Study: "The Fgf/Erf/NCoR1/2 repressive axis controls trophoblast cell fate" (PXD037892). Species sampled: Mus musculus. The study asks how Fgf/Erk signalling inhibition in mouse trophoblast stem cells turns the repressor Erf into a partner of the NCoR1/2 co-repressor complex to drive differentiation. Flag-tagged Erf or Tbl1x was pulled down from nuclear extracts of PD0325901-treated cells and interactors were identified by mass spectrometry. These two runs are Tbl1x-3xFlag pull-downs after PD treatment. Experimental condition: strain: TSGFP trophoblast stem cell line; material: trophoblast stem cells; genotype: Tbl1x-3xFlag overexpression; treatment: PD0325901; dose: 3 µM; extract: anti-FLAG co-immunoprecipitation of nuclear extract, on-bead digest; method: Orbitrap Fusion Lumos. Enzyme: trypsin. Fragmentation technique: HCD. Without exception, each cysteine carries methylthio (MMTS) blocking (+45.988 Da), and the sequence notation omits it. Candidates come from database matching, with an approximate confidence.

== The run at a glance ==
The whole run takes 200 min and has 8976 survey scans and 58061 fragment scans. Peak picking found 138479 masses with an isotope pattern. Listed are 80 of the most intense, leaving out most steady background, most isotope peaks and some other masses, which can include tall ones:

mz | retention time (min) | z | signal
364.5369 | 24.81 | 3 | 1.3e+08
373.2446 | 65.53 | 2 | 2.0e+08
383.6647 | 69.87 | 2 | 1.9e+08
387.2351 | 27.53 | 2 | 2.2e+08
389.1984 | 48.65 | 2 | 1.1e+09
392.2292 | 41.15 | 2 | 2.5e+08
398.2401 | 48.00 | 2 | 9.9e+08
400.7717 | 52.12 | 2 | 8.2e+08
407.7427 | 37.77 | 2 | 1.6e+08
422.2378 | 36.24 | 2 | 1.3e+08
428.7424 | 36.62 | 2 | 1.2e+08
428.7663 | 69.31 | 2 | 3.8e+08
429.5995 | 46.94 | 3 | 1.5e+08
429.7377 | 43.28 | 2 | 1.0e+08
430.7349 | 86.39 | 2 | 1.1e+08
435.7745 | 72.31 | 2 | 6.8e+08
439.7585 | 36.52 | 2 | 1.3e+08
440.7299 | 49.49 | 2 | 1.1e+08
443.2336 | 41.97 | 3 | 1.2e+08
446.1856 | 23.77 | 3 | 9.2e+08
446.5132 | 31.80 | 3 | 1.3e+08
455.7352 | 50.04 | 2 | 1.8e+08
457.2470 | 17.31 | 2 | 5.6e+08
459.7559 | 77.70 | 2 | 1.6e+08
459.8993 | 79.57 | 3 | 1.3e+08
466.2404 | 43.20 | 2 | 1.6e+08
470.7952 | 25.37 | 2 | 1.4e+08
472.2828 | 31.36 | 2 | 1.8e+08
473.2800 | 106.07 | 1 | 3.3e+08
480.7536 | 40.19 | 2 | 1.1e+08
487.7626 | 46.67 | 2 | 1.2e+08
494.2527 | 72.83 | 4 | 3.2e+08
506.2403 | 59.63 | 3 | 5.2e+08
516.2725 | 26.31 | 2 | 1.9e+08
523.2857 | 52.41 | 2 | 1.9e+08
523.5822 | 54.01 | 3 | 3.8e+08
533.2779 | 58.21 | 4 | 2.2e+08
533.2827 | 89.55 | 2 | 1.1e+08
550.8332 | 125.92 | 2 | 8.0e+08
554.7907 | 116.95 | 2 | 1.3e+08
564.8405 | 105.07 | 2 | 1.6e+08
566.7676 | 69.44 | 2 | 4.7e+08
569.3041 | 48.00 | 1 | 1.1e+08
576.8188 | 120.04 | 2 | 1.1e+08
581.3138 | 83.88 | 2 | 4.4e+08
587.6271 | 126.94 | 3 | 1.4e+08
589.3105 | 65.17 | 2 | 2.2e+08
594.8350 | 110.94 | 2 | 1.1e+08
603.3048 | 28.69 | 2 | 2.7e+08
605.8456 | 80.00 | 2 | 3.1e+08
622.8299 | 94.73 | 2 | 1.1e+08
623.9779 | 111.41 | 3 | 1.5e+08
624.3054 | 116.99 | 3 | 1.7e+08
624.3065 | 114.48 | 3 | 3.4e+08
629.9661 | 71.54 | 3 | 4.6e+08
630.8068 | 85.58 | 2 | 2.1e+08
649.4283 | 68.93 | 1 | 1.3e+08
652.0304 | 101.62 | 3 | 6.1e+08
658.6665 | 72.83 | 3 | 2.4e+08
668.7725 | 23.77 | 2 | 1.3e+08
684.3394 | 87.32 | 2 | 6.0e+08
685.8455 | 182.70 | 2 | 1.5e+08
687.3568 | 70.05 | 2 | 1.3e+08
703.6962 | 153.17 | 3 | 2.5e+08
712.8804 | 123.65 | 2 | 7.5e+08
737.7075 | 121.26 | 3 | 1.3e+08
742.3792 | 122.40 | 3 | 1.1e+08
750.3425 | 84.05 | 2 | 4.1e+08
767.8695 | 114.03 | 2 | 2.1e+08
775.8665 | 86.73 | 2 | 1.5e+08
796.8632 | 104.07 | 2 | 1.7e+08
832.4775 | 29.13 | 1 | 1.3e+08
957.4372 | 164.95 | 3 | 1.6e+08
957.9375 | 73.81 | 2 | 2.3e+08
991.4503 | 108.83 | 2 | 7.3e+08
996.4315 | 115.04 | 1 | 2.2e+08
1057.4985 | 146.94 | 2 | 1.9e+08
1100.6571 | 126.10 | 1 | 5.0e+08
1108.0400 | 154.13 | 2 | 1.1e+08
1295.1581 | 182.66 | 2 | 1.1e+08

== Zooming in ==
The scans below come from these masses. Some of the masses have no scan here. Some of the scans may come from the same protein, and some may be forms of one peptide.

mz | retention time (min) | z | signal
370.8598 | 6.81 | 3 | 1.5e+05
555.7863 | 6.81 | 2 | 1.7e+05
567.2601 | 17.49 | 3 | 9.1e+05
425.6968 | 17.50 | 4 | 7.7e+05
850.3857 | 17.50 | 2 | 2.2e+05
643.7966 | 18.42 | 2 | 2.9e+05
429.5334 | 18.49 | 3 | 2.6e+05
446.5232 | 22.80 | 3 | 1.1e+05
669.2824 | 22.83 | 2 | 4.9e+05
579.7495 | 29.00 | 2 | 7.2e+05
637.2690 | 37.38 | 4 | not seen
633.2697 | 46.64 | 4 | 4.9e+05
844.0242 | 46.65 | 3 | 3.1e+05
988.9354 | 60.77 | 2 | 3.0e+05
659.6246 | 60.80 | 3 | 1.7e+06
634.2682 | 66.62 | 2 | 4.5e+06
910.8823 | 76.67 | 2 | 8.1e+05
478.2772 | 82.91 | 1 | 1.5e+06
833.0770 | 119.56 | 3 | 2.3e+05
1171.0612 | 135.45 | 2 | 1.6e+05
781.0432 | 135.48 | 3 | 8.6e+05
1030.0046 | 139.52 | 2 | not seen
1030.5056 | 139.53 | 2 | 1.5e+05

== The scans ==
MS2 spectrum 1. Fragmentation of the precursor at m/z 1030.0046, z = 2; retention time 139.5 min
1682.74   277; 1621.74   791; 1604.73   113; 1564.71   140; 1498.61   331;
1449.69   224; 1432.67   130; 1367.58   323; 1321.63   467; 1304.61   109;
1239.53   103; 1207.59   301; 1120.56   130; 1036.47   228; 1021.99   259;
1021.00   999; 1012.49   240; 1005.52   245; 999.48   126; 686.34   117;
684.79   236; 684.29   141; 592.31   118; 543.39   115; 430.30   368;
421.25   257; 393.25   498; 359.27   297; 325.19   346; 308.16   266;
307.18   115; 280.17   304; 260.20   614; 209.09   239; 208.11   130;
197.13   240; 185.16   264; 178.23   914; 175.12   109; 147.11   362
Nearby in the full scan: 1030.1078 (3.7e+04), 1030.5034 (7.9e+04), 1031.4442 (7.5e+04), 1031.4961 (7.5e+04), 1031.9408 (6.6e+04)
Best candidate: QPVIGDQNSDSDEMLAVLK
Assignment confidence: confident, 99%
Also possible: none in contention
Annotated peaks:
  147.11 y1
  197.13 int PV
  208.11 b2-H2O
  209.09 b2-NH3
  260.20 y2
  307.18 b3-H2O
  308.16 b3-NH3
  325.19 b3
  359.27 y3
  421.25 b4-NH3
  430.30 y4
  543.39 y5
  592.31 b6-H2O
  1005.52 y9
  1021.00 precursor-H2O^2
  1036.47 b10-H2O
  1120.56 y10
  1207.59 y11
  1304.61 y12-NH3
  1321.63 y12
  1367.58 b13-H2O
  1432.67 y13-NH3
  1449.69 y13
  1498.61 b14-H2O
  1564.71 y14
  1604.73 y15-NH3
  1621.74 y15
  1682.74 b16-H2O

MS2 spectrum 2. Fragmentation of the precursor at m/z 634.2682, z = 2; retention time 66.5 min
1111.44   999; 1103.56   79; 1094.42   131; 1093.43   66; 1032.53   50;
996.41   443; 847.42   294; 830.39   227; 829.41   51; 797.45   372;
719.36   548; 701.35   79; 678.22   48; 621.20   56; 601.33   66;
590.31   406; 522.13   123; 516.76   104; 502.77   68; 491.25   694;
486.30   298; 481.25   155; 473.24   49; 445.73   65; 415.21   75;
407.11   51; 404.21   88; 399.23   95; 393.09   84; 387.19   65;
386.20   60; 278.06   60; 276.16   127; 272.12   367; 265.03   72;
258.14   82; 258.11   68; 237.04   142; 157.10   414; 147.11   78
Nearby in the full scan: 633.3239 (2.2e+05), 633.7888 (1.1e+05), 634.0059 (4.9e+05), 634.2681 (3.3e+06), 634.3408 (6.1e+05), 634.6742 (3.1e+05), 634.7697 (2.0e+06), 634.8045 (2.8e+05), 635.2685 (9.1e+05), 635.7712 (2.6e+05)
Best candidate: GVDCQEVSQEK
Assignment confidence: confident, 99%
Also possible: none in contention
Annotated peaks:
  147.11 y1
  157.10 b2
  237.04 int DC-CO
  258.11 int QE
  258.14 y2-H2O
  265.03 int DC
  272.12 b3
  276.16 y2
  278.06 int CQ
  386.20 y3-H2O
  387.19 y3-NH3
  393.09 int DCQ
  404.21 y3
  407.11 int CQE
  415.21 y7-H2O^2
  473.24 y4-H2O
  491.25 y4
  522.13 int DCQE
  590.31 y5
  678.22 b6
  701.35 y6-H2O
  719.36 y6
  829.41 y7-H2O
  830.39 y7-NH3
  847.42 y7
  996.41 y8
  1093.43 y9-H2O
  1094.42 y9-NH3
  1111.44 y9
Likely also present: APEQRPAPNAAPVDPTLR, 3+, precursor 634.01. Ions: y4 486.30, y5 601.33, y7 797.45, b10 1032.53, b11 1103.56

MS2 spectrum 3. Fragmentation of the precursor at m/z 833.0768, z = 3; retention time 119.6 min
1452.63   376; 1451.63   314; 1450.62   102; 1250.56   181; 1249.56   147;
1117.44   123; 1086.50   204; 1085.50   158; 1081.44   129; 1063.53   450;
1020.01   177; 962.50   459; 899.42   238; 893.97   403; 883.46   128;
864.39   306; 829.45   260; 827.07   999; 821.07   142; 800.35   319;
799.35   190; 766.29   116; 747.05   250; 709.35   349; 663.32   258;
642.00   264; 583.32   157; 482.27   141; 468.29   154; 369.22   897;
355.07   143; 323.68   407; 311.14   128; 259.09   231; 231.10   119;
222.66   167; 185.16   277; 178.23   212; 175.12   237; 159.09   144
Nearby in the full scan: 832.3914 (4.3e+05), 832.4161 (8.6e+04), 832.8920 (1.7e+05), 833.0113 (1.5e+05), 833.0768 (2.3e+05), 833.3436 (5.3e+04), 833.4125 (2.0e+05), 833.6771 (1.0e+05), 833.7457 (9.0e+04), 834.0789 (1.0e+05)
Best candidate: EEISDHENNVTILLEDSDLRR
Assignment confidence: fairly confident, 90%
Also possible: none in contention
Annotated peaks:
  175.12 y1
  222.66 y3^2
  231.10 a2
  259.09 b2
  323.68 y5^2
  709.35 y18^3
  747.05 y19^3
  827.07 precursor-H2O^3
  829.45 y14^2
  893.97 y15^2
  962.50 y16^2
  1020.01 y17^2
  1063.53 y18^2

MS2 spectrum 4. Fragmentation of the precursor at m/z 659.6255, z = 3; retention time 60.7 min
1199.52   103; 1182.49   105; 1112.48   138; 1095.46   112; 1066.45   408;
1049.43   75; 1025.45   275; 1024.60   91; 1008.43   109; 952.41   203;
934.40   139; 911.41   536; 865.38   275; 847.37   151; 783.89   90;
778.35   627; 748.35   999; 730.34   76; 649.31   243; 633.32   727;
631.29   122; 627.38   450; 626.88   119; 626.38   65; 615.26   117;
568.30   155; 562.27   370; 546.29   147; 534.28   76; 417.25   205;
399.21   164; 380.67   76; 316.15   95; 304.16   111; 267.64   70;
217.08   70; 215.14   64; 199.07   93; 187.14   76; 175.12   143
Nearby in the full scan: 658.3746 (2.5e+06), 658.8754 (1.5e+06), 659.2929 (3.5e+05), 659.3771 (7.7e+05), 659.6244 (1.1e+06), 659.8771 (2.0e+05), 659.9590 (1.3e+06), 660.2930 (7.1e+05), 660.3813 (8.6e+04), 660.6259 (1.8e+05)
Best candidate: RQNYSESSNYDSELER
Assignment confidence: confident, 99%
Also possible: none in contention
Annotated peaks:
  175.12 y1
  199.07 int SE-H2O
  217.08 int SE
  304.16 y2
  316.15 b5-H2O^2
  380.67 b6-H2O^2
  399.21 b3
  417.25 y3
  534.28 a4
  546.29 y4
  562.27 b4
  615.26 b10^2
  631.29 b5-H2O
  633.32 y5
  649.31 b5
  730.34 y6-H2O
  748.35 y6
  778.35 b6
  847.37 b7-H2O
  865.38 b7
  911.41 y7
  934.40 b8-H2O
  952.41 b8
  1008.43 y8-NH3
  1025.45 y8
  1049.43 b9-NH3
  1066.45 b9
  1095.46 y9-NH3
  1112.48 y9
  1182.49 y10-NH3
  1199.52 y10

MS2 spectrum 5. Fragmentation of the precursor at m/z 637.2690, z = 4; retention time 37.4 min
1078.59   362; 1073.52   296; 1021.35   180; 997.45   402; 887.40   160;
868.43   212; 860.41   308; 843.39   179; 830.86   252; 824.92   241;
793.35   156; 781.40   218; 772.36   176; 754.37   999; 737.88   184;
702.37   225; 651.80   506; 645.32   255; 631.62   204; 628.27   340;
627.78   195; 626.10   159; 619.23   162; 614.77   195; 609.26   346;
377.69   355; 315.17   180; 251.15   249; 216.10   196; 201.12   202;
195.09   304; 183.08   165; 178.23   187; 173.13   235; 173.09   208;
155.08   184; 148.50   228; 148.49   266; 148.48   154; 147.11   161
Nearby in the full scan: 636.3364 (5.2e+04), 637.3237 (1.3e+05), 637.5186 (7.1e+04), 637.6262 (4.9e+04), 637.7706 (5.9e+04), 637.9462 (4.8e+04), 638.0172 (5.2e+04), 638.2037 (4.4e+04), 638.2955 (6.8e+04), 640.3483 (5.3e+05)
Best candidate: EASQM[Oxidation]GHSSSSDTDINEPQMNHK
Assignment confidence: tentative, 60%
Also possible: none in contention
Annotated peaks:
  147.11 y1
  173.09 a2
  183.08 b2-H2O
  377.69 y6^2
  754.37 y6
  997.45 y8

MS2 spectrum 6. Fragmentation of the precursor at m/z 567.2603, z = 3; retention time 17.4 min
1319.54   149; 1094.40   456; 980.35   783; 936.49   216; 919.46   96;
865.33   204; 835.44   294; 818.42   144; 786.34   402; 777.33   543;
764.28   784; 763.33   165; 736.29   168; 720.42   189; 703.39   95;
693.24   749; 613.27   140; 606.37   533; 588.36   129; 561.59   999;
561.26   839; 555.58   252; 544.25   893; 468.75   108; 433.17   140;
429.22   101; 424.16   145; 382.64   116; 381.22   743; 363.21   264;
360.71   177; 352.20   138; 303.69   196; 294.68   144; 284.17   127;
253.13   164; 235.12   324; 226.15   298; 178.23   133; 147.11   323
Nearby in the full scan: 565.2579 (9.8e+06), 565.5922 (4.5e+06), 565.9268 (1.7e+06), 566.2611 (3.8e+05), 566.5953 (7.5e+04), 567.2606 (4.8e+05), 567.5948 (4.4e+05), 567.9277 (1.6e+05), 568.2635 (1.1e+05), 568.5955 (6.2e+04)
Best candidate: RNSADCATDNPKPHK
Assignment confidence: confident, 99%
Also possible: none in contention
Annotated peaks:
  147.11 y1
  226.15 int PK
  235.12 int PH
  284.17 y2
  303.69 y5^2
  352.20 y6-NH3^2
  360.71 y6^2
  363.21 y3-H2O
  381.22 y3
  382.64 b7^2
  424.16 b8-H2O^2
  429.22 b4
  433.17 b8^2
  468.75 y8^2
  544.25 b5
  561.26 precursor-H2O^3
  561.59 precursor-NH3^3
  606.37 y5
  693.24 b6
  703.39 y6-NH3
  720.42 y6
  736.29 a7
  763.33 y14-H2O^2
  764.28 b7
  777.33 b14^2
  818.42 y7-NH3
  835.44 y7
  865.33 b8
  919.46 y8-NH3
  936.49 y8
  980.35 b9
  1094.40 b10
  1319.54 b12

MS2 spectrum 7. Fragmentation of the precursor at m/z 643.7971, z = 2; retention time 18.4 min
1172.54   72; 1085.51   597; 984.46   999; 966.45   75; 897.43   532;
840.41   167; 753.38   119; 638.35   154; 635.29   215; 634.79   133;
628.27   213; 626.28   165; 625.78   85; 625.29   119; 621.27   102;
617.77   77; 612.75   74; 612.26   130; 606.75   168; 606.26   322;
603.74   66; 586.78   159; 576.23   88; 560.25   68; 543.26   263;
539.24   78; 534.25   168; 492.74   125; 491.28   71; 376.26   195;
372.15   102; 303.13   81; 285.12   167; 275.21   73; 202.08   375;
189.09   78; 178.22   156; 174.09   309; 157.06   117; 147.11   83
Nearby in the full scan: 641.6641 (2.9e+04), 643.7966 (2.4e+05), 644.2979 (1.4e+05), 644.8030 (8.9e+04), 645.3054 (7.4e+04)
Best candidate: NSTSGSDFDTKK
Assignment confidence: confident, 99%
Also possible: none in contention
Annotated peaks:
  147.11 y1
  174.09 a2
  189.09 int ST
  202.08 b2
  275.21 y2
  285.12 b3-H2O
  303.13 b3
  372.15 b4-H2O
  376.26 y3
  491.28 y4
  492.74 y9^2
  534.25 y10-H2O^2
  543.26 y10^2
  586.78 y11^2
  634.79 precursor-H2O^2
  635.29 precursor-NH3^2
  638.35 y5
  753.38 y6
  840.41 y7
  897.43 y8
  966.45 y9-H2O
  984.46 y9
  1085.51 y10
  1172.54 y11

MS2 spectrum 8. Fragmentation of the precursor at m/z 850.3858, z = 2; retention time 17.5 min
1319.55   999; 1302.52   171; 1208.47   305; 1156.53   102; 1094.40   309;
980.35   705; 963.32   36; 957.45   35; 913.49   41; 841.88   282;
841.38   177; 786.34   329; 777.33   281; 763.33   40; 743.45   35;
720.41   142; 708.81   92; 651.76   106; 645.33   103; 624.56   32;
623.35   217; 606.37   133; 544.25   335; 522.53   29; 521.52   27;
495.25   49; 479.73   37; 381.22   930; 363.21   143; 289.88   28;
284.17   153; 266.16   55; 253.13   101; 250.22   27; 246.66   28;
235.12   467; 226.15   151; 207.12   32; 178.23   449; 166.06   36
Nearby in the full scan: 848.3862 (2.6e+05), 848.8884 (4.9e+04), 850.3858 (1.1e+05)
The same neutral mass as scan 6, at another charge and at about the same time. The peaks in common include scan 6's b9, b10, b12, b14^2, y2, y3, y5 and y6.
Best candidate: RNSADCATDNPKPHK
Assignment confidence: fairly confident, 90%
Also possible: none in contention
Annotated peaks:
  207.12 int PH-CO
  226.15 int PK
  235.12 int PH
  266.16 y2-H2O
  284.17 y2
  363.21 y3-H2O
  381.22 y3
  544.25 b5
  606.37 y5
  651.76 b12-NH3^2
  708.81 b13^2
  720.41 y6
  763.33 y14-H2O^2
  777.33 b14^2
  841.38 precursor-H2O^2
  841.88 precursor-NH3^2
  963.32 b9-NH3
  980.35 b9
  1094.40 b10
  1156.53 y10
  1302.52 b12-NH3
  1319.55 b12

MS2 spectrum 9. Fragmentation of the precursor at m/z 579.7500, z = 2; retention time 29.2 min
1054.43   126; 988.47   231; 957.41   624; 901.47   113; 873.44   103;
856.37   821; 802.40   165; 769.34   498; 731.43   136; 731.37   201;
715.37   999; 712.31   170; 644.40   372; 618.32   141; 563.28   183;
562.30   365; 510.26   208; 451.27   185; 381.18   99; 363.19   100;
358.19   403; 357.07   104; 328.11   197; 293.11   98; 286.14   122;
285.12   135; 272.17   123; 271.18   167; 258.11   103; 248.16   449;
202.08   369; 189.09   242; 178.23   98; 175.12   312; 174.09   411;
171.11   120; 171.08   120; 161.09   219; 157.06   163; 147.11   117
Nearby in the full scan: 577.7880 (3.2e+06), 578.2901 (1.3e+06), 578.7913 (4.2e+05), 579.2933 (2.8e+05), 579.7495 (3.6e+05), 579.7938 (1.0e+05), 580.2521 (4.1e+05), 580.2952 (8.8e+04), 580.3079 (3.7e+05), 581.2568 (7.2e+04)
Relative to scan 7, the neutral mass is about 128.09 Da lighter. Recurring here: that scan's b2 and y1. Moved by the same mass: scan 7's y3 to 248.16 (y2 here), y4 to 363.19 (y3 here), y5 to 510.26 (y4 here), y7 to 712.31 (y6 here), y8 to 769.34 (y7 here).
Best candidate: NSTSGSDFDTK
Assignment confidence: confident, 99%
Also possible: none in contention
Annotated peaks:
  147.11 y1
  174.09 a2
  202.08 b2
  248.16 y2
  285.12 b3-H2O
  363.19 y3
  510.26 y4
  712.31 y6
  769.34 y7
  856.37 y8
  957.41 y9

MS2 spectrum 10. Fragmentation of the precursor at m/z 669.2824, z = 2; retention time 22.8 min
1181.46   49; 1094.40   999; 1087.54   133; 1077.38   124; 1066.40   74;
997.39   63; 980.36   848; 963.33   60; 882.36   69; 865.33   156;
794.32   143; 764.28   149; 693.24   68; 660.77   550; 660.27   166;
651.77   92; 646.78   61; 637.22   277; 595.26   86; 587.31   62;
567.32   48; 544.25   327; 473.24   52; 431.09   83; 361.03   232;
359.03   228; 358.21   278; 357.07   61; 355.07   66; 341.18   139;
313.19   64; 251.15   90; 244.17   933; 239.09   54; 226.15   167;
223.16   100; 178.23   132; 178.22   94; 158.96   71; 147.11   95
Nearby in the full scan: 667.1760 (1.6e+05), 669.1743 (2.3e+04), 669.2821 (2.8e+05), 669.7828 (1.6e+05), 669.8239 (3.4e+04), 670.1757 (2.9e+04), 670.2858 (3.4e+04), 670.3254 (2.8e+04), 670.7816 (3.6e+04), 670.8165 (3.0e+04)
Against scan 8, this peptide measures about 362.21 Da lighter. Recurring here: scan 8's b5, b9 and b10. Moved by the same mass: that scan's y5 to 244.17 (y2 here), y6 to 358.21 (y3 here), y10 to 794.32 (y7 here).
Best candidate: RNSADCATDNPK
Assignment confidence: confident, 99%
Also possible: none in contention
Annotated peaks:
  147.11 y1
  226.15 y2-H2O
  244.17 y2
  341.18 y3-NH3
  358.21 y3
  473.24 y4
  544.25 b5
  660.27 precursor-H2O^2
  660.77 precursor-NH3^2
  693.24 b6
  764.28 b7
  794.32 y7
  865.33 b8
  963.33 b9-NH3
  980.36 b9
  1066.40 a10
  1077.38 b10-NH3
  1094.40 b10
  1181.46 y11

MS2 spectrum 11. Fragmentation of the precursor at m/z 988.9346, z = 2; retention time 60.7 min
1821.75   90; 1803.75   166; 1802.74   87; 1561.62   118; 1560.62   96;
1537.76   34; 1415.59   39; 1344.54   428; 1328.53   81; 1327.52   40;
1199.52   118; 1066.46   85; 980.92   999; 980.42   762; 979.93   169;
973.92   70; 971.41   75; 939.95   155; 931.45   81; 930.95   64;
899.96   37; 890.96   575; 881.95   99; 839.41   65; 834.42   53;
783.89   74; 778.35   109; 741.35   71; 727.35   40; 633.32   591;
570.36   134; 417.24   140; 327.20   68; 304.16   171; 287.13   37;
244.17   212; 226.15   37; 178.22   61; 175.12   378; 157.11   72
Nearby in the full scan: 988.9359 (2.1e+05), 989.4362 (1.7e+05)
The same neutral mass as scan 4, at another charge and at about the same time. Recurring here: scan 4's b6, b9, y1, y2, y3, y5 and y10.
Best candidate: RQNYSESSNYDSELER
Assignment confidence: fairly confident, 90%
Also possible: none in contention
Annotated peaks:
  157.11 y1-H2O
  175.12 y1
  287.13 y2-NH3
  304.16 y2
  417.24 y3
  633.32 y5
  778.35 b6
  979.93 precursor-H2O^2
  980.42 precursor-NH3^2
  980.92 precursor-NH3^2 13C
  1066.46 b9
  1199.52 y10
  1327.52 b11-NH3
  1344.54 b11
  1415.59 y12
  1560.62 b13
  1561.62 y13-NH3
  1802.74 b15
  1803.75 b15 13C

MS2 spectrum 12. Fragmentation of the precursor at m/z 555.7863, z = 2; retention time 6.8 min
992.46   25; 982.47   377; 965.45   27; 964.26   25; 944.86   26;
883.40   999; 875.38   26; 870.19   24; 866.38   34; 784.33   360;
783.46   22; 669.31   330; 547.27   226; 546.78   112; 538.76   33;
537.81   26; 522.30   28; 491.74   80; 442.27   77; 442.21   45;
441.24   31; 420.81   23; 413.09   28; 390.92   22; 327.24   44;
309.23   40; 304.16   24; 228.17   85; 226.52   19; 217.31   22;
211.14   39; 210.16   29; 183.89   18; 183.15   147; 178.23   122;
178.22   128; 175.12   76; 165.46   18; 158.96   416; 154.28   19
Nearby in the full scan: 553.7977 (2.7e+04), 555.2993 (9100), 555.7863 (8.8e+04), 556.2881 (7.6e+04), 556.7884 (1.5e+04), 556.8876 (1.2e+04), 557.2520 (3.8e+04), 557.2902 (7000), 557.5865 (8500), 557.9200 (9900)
Best candidate: KVVDNGGHER
Assignment confidence: confident, 99%
Also possible: none in contention
Annotated peaks:
  175.12 y1
  210.16 b2-H2O
  211.14 b2-NH3
  228.17 b2
  304.16 y2
  309.23 b3-H2O
  327.24 b3
  442.21 y8^2
  442.27 b4
  491.74 y9^2
  546.78 precursor-H2O^2
  547.27 precursor-NH3^2
  669.31 y6
  784.33 y7
  866.38 y8-NH3
  883.40 y8
  965.45 y9-NH3
  982.47 y9

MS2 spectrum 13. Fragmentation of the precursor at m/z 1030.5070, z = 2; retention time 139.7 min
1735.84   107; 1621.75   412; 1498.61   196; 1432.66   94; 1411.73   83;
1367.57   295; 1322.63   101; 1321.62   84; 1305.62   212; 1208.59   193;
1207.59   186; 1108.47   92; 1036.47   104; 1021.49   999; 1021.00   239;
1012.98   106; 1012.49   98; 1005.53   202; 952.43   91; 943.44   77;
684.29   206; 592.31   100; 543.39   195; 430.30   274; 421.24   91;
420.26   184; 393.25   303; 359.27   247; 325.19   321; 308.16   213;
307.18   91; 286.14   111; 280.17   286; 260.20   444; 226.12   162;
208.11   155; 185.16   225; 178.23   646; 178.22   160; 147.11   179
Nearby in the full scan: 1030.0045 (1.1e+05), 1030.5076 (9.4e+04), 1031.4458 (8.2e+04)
Best candidate: QPVIGDQNSDSDEMLAVLK picked at isotope +1
Assignment confidence: confident, 99%
Also possible: none in contention
Annotated peaks:
  147.11 y1
  208.11 b2-H2O
  226.12 b2
  260.20 y2
  286.14 int IGD
  307.18 b3-H2O
  308.16 b3-NH3
  325.19 b3
  359.27 y3
  420.26 b4-H2O
  421.24 b4-NH3
  430.30 y4
  543.39 y5
  592.31 b6-H2O
  1005.53 y9
  1021.00 precursor-H2O^2
  1021.49 precursor-NH3^2
  1036.47 b10-H2O
  1207.59 y11
  1208.59 y11 13C
  1321.62 y12
  1322.63 y12 13C
  1367.57 b13-H2O
  1432.66 y13-NH3
  1498.61 b14-H2O
  1621.75 y15

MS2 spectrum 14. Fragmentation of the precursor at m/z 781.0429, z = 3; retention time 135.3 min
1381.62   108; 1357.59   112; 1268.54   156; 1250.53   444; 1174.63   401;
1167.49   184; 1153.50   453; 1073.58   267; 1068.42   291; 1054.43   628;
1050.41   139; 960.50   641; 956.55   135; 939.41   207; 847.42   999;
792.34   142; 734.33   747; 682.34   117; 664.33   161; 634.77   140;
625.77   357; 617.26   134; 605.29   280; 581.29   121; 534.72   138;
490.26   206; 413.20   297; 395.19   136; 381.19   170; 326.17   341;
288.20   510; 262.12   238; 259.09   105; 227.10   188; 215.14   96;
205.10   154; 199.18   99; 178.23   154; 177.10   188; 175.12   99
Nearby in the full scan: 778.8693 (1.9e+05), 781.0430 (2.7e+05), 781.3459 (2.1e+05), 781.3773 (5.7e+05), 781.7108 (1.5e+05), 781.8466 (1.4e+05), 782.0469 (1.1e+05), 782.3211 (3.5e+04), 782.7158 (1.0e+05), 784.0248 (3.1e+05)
Best candidate: EEISDHENNVTILLEDSDLR
Assignment confidence: confident, 99%
Also possible: none in contention
Annotated peaks:
  175.12 y1
  215.14 int TI
  259.09 b2
  288.20 y2
  490.26 y4
  534.72 b9^2
  605.29 y5
  625.77 b11-H2O^2
  634.77 b11^2
  734.33 y6
  847.42 y7
  960.50 y8
  1050.41 b9-H2O
  1068.42 b9
  1073.58 y9
  1167.49 b10
  1174.63 y10
  1250.53 b11-H2O
  1268.54 b11
  1381.62 b12
Likely also present: GFGFVDFNSEEDAK, 2+, precursor 781.34. Ions: b2 205.10, b3 262.12, y7 792.34, y8 939.41, y9 1054.43, y10 1153.50, y12 1357.59

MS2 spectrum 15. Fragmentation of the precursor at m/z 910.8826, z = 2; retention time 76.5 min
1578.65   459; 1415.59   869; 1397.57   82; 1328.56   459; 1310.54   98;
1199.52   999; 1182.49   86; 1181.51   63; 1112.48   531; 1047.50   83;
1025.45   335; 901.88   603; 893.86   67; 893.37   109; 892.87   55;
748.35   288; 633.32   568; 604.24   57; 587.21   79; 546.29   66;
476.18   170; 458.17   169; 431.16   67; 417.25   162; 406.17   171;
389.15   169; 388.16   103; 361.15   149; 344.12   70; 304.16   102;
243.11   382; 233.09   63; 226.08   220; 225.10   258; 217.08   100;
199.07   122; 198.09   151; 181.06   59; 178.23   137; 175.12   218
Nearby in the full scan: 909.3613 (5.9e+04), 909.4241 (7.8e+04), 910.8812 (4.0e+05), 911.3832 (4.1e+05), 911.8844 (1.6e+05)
Compared with scan 11, this peptide measures about 156.10 Da lighter. Shared peaks include that scan's y1, y2, y3, y5, y10 and y12.
Best candidate: QNYSESSNYDSELER
Assignment confidence: confident, 99%
Also possible: none in contention
Annotated peaks:
  175.12 y1
  199.07 int SE-H2O
  217.08 int SE
  225.10 b2-H2O
  226.08 b2-NH3
  243.11 b2
  304.16 y2
  388.16 b3-H2O
  389.15 b3-NH3
  406.17 b3
  417.25 y3
  476.18 b4-NH3
  546.29 y4
  604.24 b5-H2O
  633.32 y5
  748.35 y6
  901.88 precursor-H2O^2
  1025.45 y8
  1112.48 y9
  1181.51 y10-H2O
  1182.49 y10-NH3
  1199.52 y10
  1310.54 y11-H2O
  1328.56 y11
  1397.57 y12-H2O
  1415.59 y12
  1578.65 y13

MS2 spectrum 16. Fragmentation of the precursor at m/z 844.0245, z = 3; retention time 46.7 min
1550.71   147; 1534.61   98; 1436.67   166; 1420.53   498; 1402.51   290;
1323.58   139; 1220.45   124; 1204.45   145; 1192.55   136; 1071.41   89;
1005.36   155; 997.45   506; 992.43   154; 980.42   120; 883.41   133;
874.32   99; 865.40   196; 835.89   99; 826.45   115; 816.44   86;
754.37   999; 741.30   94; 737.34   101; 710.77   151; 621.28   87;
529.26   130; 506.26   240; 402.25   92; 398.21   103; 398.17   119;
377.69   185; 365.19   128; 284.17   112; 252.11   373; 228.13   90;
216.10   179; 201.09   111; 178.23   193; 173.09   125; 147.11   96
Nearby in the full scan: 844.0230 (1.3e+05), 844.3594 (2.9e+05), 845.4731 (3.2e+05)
Best candidate: EASQMGHSSSSDTDINEPQMNHK
Assignment confidence: confident, 99%
Also possible: none in contention
Annotated peaks:
  147.11 y1
  173.09 a2
  201.09 b2
  216.10 int SQ
  228.13 int IN
  252.11 int NH
  284.17 y2
  377.69 y6^2
  398.17 b4-H2O
  398.21 y3
  529.26 y4
  710.77 b14^2
  737.34 y6-NH3
  741.30 b7
  754.37 y6
  865.40 y7-H2O
  883.41 y7
  980.42 y8-NH3
  992.43 y18^2
  997.45 y8
  1071.41 b11-H2O
  1204.45 b12
  1402.51 b14-H2O
  1420.53 b14

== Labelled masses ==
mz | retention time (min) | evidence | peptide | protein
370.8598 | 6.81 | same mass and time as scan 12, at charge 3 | KVVDNGGHER | Atrx
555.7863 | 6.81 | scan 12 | KVVDNGGHER | Atrx
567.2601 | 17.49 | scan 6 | RNSADCATDNPKPHK | Atrx
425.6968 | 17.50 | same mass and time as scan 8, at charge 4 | RNSADCATDNPKPHK | Atrx
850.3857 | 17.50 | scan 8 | RNSADCATDNPKPHK | Atrx
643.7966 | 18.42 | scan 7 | NSTSGSDFDTKK | Atrx
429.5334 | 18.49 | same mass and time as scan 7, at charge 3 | NSTSGSDFDTKK | Atrx
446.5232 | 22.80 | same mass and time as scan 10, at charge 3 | RNSADCATDNPK | Atrx
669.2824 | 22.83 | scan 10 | RNSADCATDNPK | Atrx
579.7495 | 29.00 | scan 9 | NSTSGSDFDTK | Atrx
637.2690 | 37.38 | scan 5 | EASQM[Oxidation]GHSSSSDTDINEPQMNHK (uncertain) | Atrx, if the peptide is right
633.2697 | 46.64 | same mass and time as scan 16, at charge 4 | EASQMGHSSSSDTDINEPQMNHK | Atrx
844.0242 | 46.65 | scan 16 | EASQMGHSSSSDTDINEPQMNHK | Atrx
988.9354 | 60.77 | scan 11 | RQNYSESSNYDSELER | Atrx
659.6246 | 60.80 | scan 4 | RQNYSESSNYDSELER | Atrx
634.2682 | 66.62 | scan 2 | GVDCQEVSQEK | Atrx
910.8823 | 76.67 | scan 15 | QNYSESSNYDSELER | Atrx
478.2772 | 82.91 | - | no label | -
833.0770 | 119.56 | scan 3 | EEISDHENNVTILLEDSDLRR | Atrx
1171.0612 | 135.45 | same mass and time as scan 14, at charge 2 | EEISDHENNVTILLEDSDLR | Atrx
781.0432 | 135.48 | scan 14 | EEISDHENNVTILLEDSDLR | Atrx
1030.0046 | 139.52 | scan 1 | QPVIGDQNSDSDEMLAVLK | Atrx
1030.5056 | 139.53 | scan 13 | QPVIGDQNSDSDEMLAVLK picked at isotope +1 | Atrx

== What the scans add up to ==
- Scans 1, 2, 3, 4, 6, 7, 8, 9, 10, 11, 12, 13, 14, 15 and 16: 12 peptides of Transcriptional regulator ATRX (Atrx, Q61687). These scans cover residues 594-604, 623-643, 689-703, 709-750, 765-776, 790-805 and 837-846 of its 2476 residues. Scan 5 may belong here too.